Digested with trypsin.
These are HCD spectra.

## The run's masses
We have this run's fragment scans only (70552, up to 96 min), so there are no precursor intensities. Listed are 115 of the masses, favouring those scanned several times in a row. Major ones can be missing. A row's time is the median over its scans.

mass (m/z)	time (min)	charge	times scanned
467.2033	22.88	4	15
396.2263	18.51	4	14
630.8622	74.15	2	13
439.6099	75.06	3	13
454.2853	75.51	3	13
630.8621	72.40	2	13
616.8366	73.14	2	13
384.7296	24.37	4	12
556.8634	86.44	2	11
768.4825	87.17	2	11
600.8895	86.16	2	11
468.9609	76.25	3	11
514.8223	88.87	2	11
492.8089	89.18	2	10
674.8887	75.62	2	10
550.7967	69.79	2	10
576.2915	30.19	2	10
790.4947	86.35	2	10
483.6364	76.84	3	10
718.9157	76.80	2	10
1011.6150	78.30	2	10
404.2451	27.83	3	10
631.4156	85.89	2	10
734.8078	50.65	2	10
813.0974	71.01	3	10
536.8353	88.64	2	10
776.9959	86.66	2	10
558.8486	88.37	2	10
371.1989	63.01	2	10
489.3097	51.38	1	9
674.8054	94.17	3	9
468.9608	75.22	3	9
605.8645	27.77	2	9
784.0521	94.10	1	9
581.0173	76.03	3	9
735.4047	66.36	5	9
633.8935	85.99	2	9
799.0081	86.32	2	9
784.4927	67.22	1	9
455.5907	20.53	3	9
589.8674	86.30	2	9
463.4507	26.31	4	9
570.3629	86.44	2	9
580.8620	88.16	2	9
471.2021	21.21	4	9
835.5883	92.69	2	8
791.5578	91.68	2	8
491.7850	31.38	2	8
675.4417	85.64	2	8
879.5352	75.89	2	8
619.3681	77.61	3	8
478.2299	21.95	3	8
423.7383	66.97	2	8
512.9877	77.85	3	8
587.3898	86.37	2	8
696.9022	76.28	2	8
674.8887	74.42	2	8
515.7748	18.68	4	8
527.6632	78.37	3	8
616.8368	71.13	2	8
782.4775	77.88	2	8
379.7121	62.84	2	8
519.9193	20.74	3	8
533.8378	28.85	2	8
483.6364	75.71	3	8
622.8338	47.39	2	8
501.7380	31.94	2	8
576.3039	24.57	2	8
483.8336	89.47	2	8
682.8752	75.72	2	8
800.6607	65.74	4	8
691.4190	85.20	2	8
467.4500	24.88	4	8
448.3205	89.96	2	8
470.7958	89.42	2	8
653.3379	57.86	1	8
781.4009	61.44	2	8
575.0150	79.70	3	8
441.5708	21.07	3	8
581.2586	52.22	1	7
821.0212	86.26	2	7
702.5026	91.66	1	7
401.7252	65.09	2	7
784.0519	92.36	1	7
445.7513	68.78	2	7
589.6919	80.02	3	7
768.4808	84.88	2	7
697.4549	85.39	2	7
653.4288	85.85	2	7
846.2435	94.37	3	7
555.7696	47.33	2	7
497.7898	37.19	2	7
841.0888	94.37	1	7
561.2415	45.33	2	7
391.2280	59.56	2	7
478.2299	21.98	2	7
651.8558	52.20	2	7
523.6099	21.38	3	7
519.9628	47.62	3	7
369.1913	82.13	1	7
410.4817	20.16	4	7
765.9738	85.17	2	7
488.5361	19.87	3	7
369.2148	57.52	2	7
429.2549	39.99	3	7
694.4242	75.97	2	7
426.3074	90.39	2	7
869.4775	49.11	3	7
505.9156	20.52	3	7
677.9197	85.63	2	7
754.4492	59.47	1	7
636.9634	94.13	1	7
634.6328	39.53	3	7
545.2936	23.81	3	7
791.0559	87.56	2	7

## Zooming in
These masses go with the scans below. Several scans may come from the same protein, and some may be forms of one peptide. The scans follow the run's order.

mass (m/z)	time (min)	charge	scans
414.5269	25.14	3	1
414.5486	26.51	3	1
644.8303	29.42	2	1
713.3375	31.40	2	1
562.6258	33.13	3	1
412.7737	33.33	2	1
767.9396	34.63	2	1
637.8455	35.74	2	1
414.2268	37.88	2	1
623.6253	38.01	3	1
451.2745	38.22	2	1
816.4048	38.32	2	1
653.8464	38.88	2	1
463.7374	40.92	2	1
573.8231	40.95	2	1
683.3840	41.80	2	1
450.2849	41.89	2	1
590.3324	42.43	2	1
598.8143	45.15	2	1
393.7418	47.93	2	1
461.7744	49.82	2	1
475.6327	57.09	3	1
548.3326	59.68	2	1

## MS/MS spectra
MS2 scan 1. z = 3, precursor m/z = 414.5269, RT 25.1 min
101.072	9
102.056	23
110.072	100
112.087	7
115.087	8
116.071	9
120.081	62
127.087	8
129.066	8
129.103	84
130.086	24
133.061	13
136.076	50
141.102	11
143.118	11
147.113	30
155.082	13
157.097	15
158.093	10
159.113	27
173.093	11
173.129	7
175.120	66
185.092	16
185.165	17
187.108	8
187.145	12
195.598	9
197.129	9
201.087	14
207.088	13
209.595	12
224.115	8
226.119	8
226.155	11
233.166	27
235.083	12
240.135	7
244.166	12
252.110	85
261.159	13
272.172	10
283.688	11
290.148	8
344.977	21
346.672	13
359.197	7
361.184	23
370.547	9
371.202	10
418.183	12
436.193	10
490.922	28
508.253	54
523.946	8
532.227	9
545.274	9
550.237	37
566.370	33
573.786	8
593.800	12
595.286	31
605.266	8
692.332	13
Matched peaks:
- y1, 175.120
- y2, 290.148
- y3, 361.184
- y4, 508.253
- y5, 595.286
- y6, 692.332
- y6^2, 346.672
- b2, 252.110
- b4, 436.193
- b5, 550.237
- y1-NH3, 158.093
- b2-NH3, 235.083
- b4-H2O, 418.183
- b4-H2O^2, 209.595
- b5-H2O, 532.227
- a2, 224.115
- int PS-CO, 157.097
- int PS, 185.092
- H immonium, 110.072
- R-NH3 immonium, 112.087
- F immonium, 120.081
First choice: HNPSNPSFADR 0.99

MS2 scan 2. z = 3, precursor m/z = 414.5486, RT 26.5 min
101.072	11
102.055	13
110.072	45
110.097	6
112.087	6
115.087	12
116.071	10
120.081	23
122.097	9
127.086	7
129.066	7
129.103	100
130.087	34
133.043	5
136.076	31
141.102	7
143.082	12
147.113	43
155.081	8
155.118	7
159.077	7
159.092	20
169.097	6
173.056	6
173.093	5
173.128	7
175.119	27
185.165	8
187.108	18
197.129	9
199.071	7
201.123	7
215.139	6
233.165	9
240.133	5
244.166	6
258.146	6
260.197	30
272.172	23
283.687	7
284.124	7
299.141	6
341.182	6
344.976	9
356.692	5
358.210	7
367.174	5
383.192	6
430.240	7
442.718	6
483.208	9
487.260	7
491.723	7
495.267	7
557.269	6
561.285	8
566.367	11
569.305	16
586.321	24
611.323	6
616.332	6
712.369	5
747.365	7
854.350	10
Matched peaks:
- y1, 147.113
- y2, 260.197
- y5, 561.285
- y6, 747.365
- y7^2, 442.718
- y10^2, 557.269
- b4, 358.210
- b5, 495.267
- b6^2, 341.182
- b9^2, 491.723
- y1-H2O, 129.103
- y1-NH3, 130.087
- b9-NH3^2, 483.208
- int ASAH, 367.174
- E immonium, 102.055
- H immonium, 110.072
- W immonium, 159.092
First choice: KASAHWEGDLK 0.99

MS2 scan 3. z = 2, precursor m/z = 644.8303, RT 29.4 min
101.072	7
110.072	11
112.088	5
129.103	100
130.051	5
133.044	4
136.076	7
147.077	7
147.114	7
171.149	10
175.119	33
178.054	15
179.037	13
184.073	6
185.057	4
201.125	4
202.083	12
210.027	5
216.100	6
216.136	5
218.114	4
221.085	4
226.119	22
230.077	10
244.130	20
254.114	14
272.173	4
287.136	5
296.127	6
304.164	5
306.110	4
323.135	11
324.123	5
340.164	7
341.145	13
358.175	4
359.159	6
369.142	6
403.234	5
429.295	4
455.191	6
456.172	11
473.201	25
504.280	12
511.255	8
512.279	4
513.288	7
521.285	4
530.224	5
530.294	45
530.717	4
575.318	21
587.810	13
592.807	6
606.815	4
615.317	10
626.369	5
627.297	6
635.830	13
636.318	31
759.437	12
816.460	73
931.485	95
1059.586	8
Matched peaks:
- y1, 175.119
- y2, 304.164
- y3, 403.234
- y4, 504.280
- y5, 575.318
- y7, 759.437
- y8, 816.460
- y9, 931.485
- y10, 1059.586
- y10^2, 530.294
- y11^2, 587.810
- b2, 230.077
- b3, 358.175
- b4, 473.201
- b5, 530.224
- y2-NH3, 287.136
- y10-H2O^2, 521.285
- b3-H2O, 340.164
- b3-NH3, 341.145
- b4-H2O, 455.191
- b4-NH3, 456.172
- a2, 202.083
- precursor-H2O^2, 635.830
- precursor-NH3^2, 636.318
- int TV, 201.125
- int DK-CO, 216.136
- int DK, 244.130
- int DKD, 359.159
- R-NH3 immonium, 112.088
First choice: NDKDGIAATVER 0.99

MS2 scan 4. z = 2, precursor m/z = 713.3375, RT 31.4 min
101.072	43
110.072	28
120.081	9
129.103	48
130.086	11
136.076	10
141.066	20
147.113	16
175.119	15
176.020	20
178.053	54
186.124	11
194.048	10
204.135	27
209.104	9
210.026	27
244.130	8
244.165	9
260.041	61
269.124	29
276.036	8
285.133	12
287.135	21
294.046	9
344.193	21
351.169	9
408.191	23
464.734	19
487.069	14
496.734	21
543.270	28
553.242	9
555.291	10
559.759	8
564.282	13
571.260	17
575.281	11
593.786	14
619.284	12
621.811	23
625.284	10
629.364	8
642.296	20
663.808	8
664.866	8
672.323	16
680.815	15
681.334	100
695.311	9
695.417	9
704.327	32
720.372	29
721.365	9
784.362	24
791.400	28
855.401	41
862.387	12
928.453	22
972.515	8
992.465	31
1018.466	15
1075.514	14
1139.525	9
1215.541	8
Matched peaks:
- y1, 147.113
- y2, 204.135
- y3, 351.169
- y4, 408.191
- y6, 564.282
- y8, 784.362
- y9, 855.401
- y10, 992.465
- y10^2, 496.734
- y11, 1139.525
- b3, 287.135
- b5, 571.260
- b6, 642.296
- b8, 862.387
- b10, 1018.466
- b11, 1075.514
- y1-H2O, 129.103
- y1-NH3, 130.086
- y2-H2O, 186.124
- y4-CH4SO, 344.193
- y8-CH4SO, 720.372
- y9-CH4SO, 791.400
- y10-CH4SO^2, 464.734
- b2-H2O, 141.066
- b3-H2O, 269.124
- b5-H2O, 553.242
- b6-NH3, 625.284
- a5, 543.270
- precursor-CH4SO^2, 681.334
- precursor-H2O^2, 704.327
- Q immonium, 101.072
- H immonium, 110.072
- F immonium, 120.081
- Y immonium, 136.076
First choice: GTQFHAGYGVGM[Oxidation]GK 0.99

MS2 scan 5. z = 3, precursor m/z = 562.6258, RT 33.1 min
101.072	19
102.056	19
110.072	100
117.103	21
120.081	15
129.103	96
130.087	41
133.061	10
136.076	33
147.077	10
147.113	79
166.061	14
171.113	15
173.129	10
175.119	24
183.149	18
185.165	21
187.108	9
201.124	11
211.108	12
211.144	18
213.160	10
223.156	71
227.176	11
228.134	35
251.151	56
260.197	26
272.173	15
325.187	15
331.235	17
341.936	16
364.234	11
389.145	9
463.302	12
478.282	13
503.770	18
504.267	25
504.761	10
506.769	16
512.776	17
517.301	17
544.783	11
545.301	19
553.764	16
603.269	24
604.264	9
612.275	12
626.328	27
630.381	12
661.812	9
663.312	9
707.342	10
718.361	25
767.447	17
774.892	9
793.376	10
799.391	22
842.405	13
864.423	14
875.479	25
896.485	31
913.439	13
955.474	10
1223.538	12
Matched peaks:
- y1, 147.113
- y2, 260.197
- y5, 663.312
- y10, 1223.538
- y10^2, 612.275
- y11^2, 661.812
- y12^2, 718.361
- y13^2, 774.892
- b2, 251.151
- b3, 364.234
- b4, 463.302
- y1-H2O, 129.103
- y1-NH3, 130.087
- y10-H2O^2, 603.269
- b9-NH3^2, 503.770
- a2, 223.156
- E immonium, 102.056
- H immonium, 110.072
First choice: HILVSTEDKC[Carbamidomethyl]NELK 0.99

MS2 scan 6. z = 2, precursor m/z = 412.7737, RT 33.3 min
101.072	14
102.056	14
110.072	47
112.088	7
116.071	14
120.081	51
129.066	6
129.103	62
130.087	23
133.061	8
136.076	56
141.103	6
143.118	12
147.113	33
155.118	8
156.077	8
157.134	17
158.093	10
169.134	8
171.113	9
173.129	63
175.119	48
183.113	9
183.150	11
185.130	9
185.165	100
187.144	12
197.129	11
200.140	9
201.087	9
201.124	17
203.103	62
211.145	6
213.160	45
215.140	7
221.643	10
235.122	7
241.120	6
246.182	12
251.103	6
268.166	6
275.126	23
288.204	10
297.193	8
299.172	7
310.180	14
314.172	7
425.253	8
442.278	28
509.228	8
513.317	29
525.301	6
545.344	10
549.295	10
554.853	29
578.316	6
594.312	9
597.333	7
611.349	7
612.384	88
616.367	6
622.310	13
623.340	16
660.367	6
Matched peaks:
- y1, 175.119
- y4, 442.278
- y4^2, 221.643
- y5, 513.317
- y6, 612.384
- b2, 213.160
- y1-NH3, 158.093
- y4-NH3, 425.253
- a2, 185.165
- int VAP, 268.166
- R-NH3 immonium, 112.088
First choice: VIVAPVAR 0.90

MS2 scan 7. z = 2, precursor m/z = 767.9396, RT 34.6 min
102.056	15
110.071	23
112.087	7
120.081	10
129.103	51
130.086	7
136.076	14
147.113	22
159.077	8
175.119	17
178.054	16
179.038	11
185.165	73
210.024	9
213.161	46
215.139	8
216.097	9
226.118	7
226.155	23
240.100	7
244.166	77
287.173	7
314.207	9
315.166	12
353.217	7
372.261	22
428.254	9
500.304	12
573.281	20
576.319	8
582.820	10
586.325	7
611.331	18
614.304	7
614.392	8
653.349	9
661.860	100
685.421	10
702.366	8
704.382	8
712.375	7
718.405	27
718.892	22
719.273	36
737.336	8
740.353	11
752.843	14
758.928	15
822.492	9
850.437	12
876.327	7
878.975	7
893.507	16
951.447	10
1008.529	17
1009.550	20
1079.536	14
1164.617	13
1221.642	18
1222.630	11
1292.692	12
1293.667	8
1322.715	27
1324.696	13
Matched peaks:
- y1, 147.113
- y2, 244.166
- y3, 372.261
- y5, 614.392
- y6, 685.421
- y7, 822.492
- y8, 893.507
- y9, 1008.529
- y11, 1164.617
- y11^2, 582.820
- y12, 1221.642
- y12^2, 611.331
- y13, 1322.715
- y13^2, 661.860
- y14^2, 718.405
- b2, 213.161
- b3, 314.207
- b5, 428.254
- b9, 850.437
- y1-H2O, 129.103
- y1-NH3, 130.086
- y2-H2O, 226.155
- y13-NH3^2, 653.349
- b4-H2O, 353.217
- a2, 185.165
- precursor-H2O^2, 758.928
- int TG, 159.077
- int LT, 215.139
- int TGG, 216.097
- int TGGV, 315.166
- E immonium, 102.056
- H immonium, 110.071
First choice: VLTGGVDAHALEKPK 0.99

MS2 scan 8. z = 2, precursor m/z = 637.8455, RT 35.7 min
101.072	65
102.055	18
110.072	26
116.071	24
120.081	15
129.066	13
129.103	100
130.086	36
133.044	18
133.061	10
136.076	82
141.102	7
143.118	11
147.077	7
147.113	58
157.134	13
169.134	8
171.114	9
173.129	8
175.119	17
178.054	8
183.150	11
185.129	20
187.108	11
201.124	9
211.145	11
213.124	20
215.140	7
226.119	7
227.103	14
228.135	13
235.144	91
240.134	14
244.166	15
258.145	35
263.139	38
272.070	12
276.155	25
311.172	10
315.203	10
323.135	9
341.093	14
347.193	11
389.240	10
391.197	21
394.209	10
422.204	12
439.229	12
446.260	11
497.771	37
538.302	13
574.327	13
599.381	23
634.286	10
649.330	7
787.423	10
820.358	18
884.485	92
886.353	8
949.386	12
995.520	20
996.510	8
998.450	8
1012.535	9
Matched peaks:
- y1, 147.113
- y2, 276.155
- y3, 347.193
- y4, 446.260
- y7, 787.423
- y8, 884.485
- y9, 1012.535
- b2, 263.139
- b3, 391.197
- y1-H2O, 129.103
- y1-NH3, 130.086
- y2-H2O, 258.145
- y9-NH3, 995.520
- y9-H2O^2, 497.771
- a2, 235.144
- int VA-CO, 143.118
- int VA, 171.114
- int QP, 226.119
- int VQ, 228.135
- int PNV, 311.172
- int VQPN, 439.229
- int PNVQV, 538.302
- Q immonium, 101.072
- E immonium, 102.055
- Y immonium, 136.076
First choice: YVQPNVQVAEK 0.99

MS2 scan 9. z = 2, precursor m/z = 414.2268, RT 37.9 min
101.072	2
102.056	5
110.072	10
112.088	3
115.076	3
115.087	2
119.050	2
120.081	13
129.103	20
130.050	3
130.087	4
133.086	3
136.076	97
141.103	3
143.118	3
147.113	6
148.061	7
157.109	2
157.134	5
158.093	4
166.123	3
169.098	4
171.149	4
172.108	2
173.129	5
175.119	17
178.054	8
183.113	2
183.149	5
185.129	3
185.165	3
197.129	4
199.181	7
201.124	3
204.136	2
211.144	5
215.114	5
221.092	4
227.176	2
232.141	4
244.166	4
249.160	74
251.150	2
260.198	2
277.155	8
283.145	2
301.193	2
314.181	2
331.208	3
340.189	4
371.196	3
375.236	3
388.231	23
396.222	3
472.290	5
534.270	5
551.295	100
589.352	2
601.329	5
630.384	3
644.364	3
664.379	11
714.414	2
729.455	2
Matched peaks:
- y1, 175.119
- y2, 232.141
- y3, 331.208
- y4, 388.231
- y5, 551.295
- y6, 664.379
- b2, 277.155
- y1-H2O, 157.109
- y1-NH3, 158.093
- y2-NH3, 215.114
- y3-NH3, 314.181
- y5-NH3, 534.270
- a2, 249.160
- int YG, 221.092
- R-NH3 immonium, 112.088
- Y immonium, 136.076
First choice: YIYGVGR 0.99

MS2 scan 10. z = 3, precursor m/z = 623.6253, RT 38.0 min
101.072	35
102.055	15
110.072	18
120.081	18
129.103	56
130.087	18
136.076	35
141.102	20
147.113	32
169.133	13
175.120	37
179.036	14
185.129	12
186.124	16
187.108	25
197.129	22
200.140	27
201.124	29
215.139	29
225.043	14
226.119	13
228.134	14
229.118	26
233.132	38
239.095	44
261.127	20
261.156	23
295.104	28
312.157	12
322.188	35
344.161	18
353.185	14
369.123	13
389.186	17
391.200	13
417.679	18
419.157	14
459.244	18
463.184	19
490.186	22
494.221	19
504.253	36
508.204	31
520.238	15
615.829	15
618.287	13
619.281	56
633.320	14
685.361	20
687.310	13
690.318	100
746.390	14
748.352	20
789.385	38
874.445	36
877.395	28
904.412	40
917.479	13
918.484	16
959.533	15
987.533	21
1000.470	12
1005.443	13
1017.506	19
Matched peaks:
- y1, 175.120
- y5, 504.253
- y6, 619.281
- y7, 690.318
- y8, 789.385
- y9, 904.412
- y10, 1017.506
- b2, 261.127
- b3, 389.186
- b5, 618.287
- y10-NH3, 1000.470
- b2-CH4SO, 197.129
- b6-H2O, 687.310
- a2, 233.132
- int SM[Oxidation]LD, 463.184
- Q immonium, 101.072
First choice: M[Oxidation]IQTQSM[Oxidation]LDVADNSGAR 0.99

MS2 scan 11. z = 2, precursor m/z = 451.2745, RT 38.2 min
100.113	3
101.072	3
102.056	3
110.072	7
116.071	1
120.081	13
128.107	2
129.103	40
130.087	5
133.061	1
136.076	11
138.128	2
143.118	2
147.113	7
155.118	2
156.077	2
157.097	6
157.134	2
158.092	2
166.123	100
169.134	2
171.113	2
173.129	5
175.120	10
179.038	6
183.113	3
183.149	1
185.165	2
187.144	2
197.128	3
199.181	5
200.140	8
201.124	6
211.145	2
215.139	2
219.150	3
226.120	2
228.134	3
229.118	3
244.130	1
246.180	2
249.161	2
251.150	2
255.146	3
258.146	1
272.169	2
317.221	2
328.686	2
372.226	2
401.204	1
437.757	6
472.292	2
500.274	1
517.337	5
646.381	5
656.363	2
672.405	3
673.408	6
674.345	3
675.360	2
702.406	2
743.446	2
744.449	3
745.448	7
Matched peaks:
- y1, 147.113
- y2, 246.180
- y3, 317.221
- y5, 517.337
- y6, 646.381
- y7, 745.448
- b2, 157.097
- b7, 656.363
- y1-NH3, 130.087
- a2, 129.103
- int ESIA, 401.204
- E immonium, 102.056
First choice: GVVESIAVK 0.85

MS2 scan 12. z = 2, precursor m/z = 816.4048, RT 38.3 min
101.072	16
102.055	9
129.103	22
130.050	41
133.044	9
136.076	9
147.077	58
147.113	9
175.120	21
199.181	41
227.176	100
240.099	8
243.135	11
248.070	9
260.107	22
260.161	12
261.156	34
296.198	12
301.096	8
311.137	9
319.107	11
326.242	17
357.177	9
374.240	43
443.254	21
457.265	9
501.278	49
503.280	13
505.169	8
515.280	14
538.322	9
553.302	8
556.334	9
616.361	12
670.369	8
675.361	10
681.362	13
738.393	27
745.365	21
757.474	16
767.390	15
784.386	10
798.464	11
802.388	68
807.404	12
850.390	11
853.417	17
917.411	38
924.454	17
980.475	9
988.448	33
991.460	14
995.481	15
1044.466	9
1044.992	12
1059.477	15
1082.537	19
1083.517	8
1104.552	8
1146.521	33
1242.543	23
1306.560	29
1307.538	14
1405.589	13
Matched peaks:
- y1, 175.120
- y4, 501.278
- y6, 745.365
- y7, 802.388
- y8, 917.411
- y9, 988.448
- y10, 1059.477
- y11, 1146.521
- y12, 1306.560
- b2, 227.176
- b3, 326.242
- y7-CH4SO, 738.393
- y7-H2O, 784.386
- y8-CH4SO, 853.417
- y9-CH4SO, 924.454
- a2, 199.181
- precursor-H2O^2, 807.404
- int C[Carbamidomethyl]SA-H2O, 301.096
- int C[Carbamidomethyl]SA, 319.107
- Q immonium, 101.072
- C(cam) immonium, 133.044
First choice: ILVC[Carbamidomethyl]SAADGPM[Oxidation]PQTR 0.99

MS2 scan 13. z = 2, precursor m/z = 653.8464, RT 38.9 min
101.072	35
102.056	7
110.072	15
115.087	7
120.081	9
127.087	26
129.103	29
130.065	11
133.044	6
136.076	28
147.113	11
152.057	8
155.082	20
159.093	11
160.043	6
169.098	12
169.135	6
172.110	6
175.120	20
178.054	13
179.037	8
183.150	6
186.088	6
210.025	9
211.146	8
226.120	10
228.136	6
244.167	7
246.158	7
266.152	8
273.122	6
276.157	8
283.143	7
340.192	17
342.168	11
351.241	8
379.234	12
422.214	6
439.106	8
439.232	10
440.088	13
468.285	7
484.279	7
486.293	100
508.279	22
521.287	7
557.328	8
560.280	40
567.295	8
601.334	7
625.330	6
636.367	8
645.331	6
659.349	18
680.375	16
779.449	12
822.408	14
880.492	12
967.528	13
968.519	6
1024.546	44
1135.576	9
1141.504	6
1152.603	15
Matched peaks:
- y1, 175.120
- y3, 439.232
- y4, 567.295
- y5, 680.375
- y6, 779.449
- y7, 880.492
- y8, 967.528
- y9, 1024.546
- y10, 1152.603
- y11^2, 625.330
- b2, 155.082
- b3, 283.143
- y10-NH3, 1135.576
- a2, 127.087
- precursor-NH3^2, 645.331
- int QGS, 273.122
- Q immonium, 101.072
- Y immonium, 136.076
First choice: GPQGSTVLQTYR 0.99

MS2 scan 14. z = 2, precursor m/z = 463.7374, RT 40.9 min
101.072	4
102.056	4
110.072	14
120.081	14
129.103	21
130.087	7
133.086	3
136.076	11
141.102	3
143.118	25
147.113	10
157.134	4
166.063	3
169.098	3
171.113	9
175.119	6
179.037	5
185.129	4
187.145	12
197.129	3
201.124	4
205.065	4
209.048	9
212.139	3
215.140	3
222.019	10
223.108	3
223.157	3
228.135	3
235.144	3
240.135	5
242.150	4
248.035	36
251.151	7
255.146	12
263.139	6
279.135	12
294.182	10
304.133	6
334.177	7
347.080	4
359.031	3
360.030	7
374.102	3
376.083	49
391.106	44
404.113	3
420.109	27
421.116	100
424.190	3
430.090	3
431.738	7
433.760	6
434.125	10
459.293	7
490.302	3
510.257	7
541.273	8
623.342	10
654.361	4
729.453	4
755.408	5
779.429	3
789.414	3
Matched peaks:
- y1, 147.113
- y2, 294.182
- y4, 510.257
- y5, 623.342
- y7, 779.429
- b2, 205.065
- b3, 304.133
- y1-H2O, 129.103
- y1-NH3, 130.087
- b3-CH4SO, 240.135
- precursor-CH4SO^2, 431.738
- E immonium, 102.056
- F immonium, 120.081
First choice: M[Oxidation]GVISEFK 0.90

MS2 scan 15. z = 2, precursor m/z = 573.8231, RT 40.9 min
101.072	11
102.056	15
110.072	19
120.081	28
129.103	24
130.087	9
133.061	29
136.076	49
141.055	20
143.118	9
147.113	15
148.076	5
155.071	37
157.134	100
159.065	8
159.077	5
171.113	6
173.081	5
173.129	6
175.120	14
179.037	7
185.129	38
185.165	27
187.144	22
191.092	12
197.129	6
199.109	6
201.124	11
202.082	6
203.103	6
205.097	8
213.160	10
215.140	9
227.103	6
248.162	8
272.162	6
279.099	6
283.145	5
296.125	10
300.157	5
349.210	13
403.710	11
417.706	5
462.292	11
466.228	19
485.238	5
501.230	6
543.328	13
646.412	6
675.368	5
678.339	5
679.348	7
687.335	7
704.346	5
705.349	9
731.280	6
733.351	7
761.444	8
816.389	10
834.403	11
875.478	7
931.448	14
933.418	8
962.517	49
Matched peaks:
- y1, 147.113
- y2, 248.162
- y3, 349.210
- y4, 462.292
- y6, 646.412
- y7, 761.444
- y8, 875.478
- y9, 962.517
- b2, 185.129
- b3, 272.162
- b5, 501.230
- y1-H2O, 129.103
- y1-NH3, 130.087
- a2, 157.134
- int DAL, 300.157
First choice: AISNDALLTTK 0.99

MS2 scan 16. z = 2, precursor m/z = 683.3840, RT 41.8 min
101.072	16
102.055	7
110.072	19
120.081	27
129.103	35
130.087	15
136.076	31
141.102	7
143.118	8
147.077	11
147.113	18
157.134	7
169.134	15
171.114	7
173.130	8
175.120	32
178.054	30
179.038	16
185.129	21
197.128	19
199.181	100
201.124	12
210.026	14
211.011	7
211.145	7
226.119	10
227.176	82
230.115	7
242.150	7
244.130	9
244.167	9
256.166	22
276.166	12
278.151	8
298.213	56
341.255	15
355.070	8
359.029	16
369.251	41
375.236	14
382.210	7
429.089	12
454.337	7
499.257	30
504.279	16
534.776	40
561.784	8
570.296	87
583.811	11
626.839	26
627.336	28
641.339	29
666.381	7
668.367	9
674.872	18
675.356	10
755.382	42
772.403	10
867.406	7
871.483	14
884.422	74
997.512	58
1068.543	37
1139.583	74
Matched peaks:
- y1, 175.120
- y2, 276.166
- y3, 375.236
- y4, 504.279
- y5, 641.339
- y6, 755.382
- y7, 884.422
- y8, 997.512
- y8^2, 499.257
- y9, 1068.543
- y9^2, 534.776
- y10, 1139.583
- y10^2, 570.296
- y11^2, 626.839
- b2, 227.176
- b3, 298.213
- b4, 369.251
- y7-NH3, 867.406
- y10-NH3^2, 561.784
- a2, 199.181
- a4, 341.255
- precursor-NH3^2, 674.872
- int LA-CO, 157.134
- int VT-CO, 173.130
- int LA, 185.129
- int VT, 201.124
- int LAA, 256.166
- E immonium, 102.055
- H immonium, 110.072
- y11^2 13C, 627.336
First choice: LLAALENHEVTR 0.99

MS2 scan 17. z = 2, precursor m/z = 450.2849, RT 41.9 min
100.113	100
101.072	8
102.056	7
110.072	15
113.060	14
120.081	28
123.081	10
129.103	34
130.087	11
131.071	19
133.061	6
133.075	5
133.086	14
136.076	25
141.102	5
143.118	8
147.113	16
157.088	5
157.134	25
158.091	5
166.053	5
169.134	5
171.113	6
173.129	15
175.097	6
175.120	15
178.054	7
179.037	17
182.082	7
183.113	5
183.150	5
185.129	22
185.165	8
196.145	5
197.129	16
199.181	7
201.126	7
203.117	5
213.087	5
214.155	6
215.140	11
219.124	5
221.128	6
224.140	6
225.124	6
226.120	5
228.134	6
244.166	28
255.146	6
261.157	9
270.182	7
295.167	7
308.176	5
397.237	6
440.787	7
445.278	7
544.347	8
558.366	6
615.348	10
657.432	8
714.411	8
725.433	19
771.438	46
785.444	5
Matched peaks:
- y1, 147.113
- y5, 558.366
- y6, 657.432
- y1-H2O, 129.103
- y1-NH3, 130.087
- y2-NH3, 201.126
- b2-H2O, 225.124
- a1, 102.056
- a2, 215.140
- Q immonium, 101.072
First choice: ELVVQIAK 0.70

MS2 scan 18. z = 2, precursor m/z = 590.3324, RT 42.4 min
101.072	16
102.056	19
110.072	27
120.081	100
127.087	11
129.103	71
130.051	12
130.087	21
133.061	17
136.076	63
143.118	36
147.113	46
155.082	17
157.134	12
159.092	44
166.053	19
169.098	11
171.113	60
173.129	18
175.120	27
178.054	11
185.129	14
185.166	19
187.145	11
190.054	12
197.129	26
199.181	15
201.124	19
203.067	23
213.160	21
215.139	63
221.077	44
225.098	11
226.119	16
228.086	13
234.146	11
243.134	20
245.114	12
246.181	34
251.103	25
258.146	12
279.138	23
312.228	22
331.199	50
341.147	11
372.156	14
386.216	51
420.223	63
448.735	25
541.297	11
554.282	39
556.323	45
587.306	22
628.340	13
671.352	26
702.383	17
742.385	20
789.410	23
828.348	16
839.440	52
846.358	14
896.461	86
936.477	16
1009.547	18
Matched peaks:
- y1, 175.120
- y3, 386.216
- y5, 556.323
- y6, 671.352
- y7, 742.385
- y8, 839.440
- y8^2, 420.223
- y9, 896.461
- y9^2, 448.735
- y10, 1009.547
- b2, 171.113
- a2, 143.118
- int GPA, 226.119
- int GPAD, 341.147
First choice: VAIGPADGLPNR 0.99

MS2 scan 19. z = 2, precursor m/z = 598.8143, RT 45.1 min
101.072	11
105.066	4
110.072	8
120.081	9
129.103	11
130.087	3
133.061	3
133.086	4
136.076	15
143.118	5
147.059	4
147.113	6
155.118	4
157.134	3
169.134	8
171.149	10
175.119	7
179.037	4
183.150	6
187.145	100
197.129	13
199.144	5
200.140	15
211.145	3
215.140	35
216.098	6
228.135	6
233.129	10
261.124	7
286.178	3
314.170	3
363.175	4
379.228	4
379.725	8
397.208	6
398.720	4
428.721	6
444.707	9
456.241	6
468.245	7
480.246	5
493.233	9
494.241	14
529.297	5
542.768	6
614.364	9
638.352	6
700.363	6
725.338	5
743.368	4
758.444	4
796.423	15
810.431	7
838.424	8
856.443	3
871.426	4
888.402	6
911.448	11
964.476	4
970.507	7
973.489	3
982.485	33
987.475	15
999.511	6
Matched peaks:
- y1, 147.113
- y3, 397.208
- y4, 468.245
- y6, 638.352
- y8, 796.423
- y9, 911.448
- y10, 982.485
- b2, 215.140
- b3, 286.178
- y1-H2O, 129.103
- y1-NH3, 130.087
- y10-H2O, 964.476
- b2-H2O, 197.129
- a2, 187.145
- int GTG, 216.098
- Y immonium, 136.076
First choice: TLADGTGLASYK 0.99

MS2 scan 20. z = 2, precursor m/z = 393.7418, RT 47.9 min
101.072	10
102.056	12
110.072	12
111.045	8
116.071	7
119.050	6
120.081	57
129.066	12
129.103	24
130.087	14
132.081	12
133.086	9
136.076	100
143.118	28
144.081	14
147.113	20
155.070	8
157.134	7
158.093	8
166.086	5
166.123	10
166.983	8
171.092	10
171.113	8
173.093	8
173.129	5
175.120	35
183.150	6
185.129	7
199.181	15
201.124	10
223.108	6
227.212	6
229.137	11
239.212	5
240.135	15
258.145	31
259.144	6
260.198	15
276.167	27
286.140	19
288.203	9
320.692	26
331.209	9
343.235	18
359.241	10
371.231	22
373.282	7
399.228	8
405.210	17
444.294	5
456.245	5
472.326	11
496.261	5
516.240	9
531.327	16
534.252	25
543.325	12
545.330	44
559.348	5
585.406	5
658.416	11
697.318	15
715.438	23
Matched peaks:
- y1, 147.113
- y2, 260.198
- y3, 373.282
- y5, 545.330
- y6, 658.416
- y7, 715.438
- b2, 129.066
- y1-H2O, 129.103
- y1-NH3, 130.087
- a2, 101.072
First choice: AGIGDIIK 0.99

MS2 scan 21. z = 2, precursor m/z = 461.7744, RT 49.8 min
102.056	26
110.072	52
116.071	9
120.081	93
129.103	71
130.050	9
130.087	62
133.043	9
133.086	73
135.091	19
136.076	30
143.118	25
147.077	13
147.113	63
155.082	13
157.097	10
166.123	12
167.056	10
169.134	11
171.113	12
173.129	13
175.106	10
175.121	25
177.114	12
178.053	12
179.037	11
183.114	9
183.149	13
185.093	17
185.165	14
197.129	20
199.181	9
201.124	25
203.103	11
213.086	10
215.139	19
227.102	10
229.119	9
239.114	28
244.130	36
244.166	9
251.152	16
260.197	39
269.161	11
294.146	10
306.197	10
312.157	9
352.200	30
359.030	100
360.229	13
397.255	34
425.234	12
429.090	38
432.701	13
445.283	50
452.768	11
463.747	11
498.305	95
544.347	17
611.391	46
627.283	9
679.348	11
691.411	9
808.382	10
Matched peaks:
- y1, 147.113
- y2, 260.197
- y3, 397.255
- y4, 498.305
- y5, 611.391
- y5^2, 306.197
- b3, 312.157
- b4, 425.234
- y1-H2O, 129.103
- y1-NH3, 130.087
- b3-H2O, 294.146
- precursor-H2O^2, 452.768
- int LTH, 352.200
- H immonium, 110.072
First choice: [Gln->pyro-Glu]-QSLLTHLK 0.99

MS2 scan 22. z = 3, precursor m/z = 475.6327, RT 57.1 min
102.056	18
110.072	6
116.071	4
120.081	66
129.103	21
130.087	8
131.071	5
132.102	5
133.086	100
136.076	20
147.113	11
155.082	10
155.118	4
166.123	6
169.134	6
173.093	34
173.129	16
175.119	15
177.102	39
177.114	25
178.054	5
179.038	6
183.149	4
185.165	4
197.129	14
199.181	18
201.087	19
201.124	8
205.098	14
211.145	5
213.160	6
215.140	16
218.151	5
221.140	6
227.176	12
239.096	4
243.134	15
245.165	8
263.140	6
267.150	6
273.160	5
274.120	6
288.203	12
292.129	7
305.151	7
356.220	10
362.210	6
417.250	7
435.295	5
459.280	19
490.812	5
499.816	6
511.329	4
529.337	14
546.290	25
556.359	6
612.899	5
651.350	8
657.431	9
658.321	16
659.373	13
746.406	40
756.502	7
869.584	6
Matched peaks:
- y1, 147.113
- y2, 218.151
- y3^2, 166.123
- y5, 529.337
- y6, 657.431
- y7, 756.502
- y8, 869.584
- y8^2, 435.295
- y9^2, 499.816
- y10^2, 556.359
- y11^2, 612.899
- b2, 201.087
- y1-H2O, 129.103
- y1-NH3, 130.087
- y2-NH3, 201.124
- y5-H2O, 511.329
- y9-H2O^2, 490.812
- a2, 173.093
- E immonium, 102.056
First choice: AEILELVKPTLAK 0.99

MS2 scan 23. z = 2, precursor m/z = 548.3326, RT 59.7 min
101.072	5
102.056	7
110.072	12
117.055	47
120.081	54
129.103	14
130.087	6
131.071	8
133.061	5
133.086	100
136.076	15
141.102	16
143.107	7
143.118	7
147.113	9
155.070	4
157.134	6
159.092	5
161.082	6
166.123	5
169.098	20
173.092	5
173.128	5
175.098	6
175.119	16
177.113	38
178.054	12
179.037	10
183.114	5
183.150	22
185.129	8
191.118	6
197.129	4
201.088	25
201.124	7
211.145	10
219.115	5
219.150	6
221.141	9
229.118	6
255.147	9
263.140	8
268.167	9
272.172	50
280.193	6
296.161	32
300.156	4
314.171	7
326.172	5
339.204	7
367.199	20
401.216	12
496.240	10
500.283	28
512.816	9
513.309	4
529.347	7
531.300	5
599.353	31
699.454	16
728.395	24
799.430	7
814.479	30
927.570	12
Matched peaks:
- y1, 175.119
- y4, 529.347
- y6, 699.454
- y7, 814.479
- y8, 927.570
- y9^2, 512.816
- b2, 169.098
- a2, 141.102
- Q immonium, 101.072
First choice: APIDGIIQLR 0.90

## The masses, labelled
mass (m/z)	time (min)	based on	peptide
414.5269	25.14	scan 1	HNPSNPSFADR
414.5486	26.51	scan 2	KASAHWEGDLK
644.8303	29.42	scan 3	NDKDGIAATVER
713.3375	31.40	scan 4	GTQFHAGYGVGM[Oxidation]GK
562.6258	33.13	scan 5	HILVSTEDKC[Carbamidomethyl]NELK
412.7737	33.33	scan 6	VIVAPVAR
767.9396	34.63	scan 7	VLTGGVDAHALEKPK
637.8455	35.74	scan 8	YVQPNVQVAEK
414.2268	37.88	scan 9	YIYGVGR
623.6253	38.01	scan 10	M[Oxidation]IQTQSM[Oxidation]LDVADNSGAR
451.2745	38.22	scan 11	GVVESIAVK
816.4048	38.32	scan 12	ILVC[Carbamidomethyl]SAADGPM[Oxidation]PQTR
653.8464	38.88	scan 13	GPQGSTVLQTYR
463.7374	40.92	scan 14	M[Oxidation]GVISEFK
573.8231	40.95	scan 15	AISNDALLTTK
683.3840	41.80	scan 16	LLAALENHEVTR
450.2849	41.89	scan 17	ELVVQIAK (uncertain)
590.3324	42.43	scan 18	VAIGPADGLPNR
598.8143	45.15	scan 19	TLADGTGLASYK
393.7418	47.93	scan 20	AGIGDIIK
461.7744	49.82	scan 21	[Gln->pyro-Glu]-QSLLTHLK
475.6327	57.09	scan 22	AEILELVKPTLAK
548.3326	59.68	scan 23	APIDGIIQLR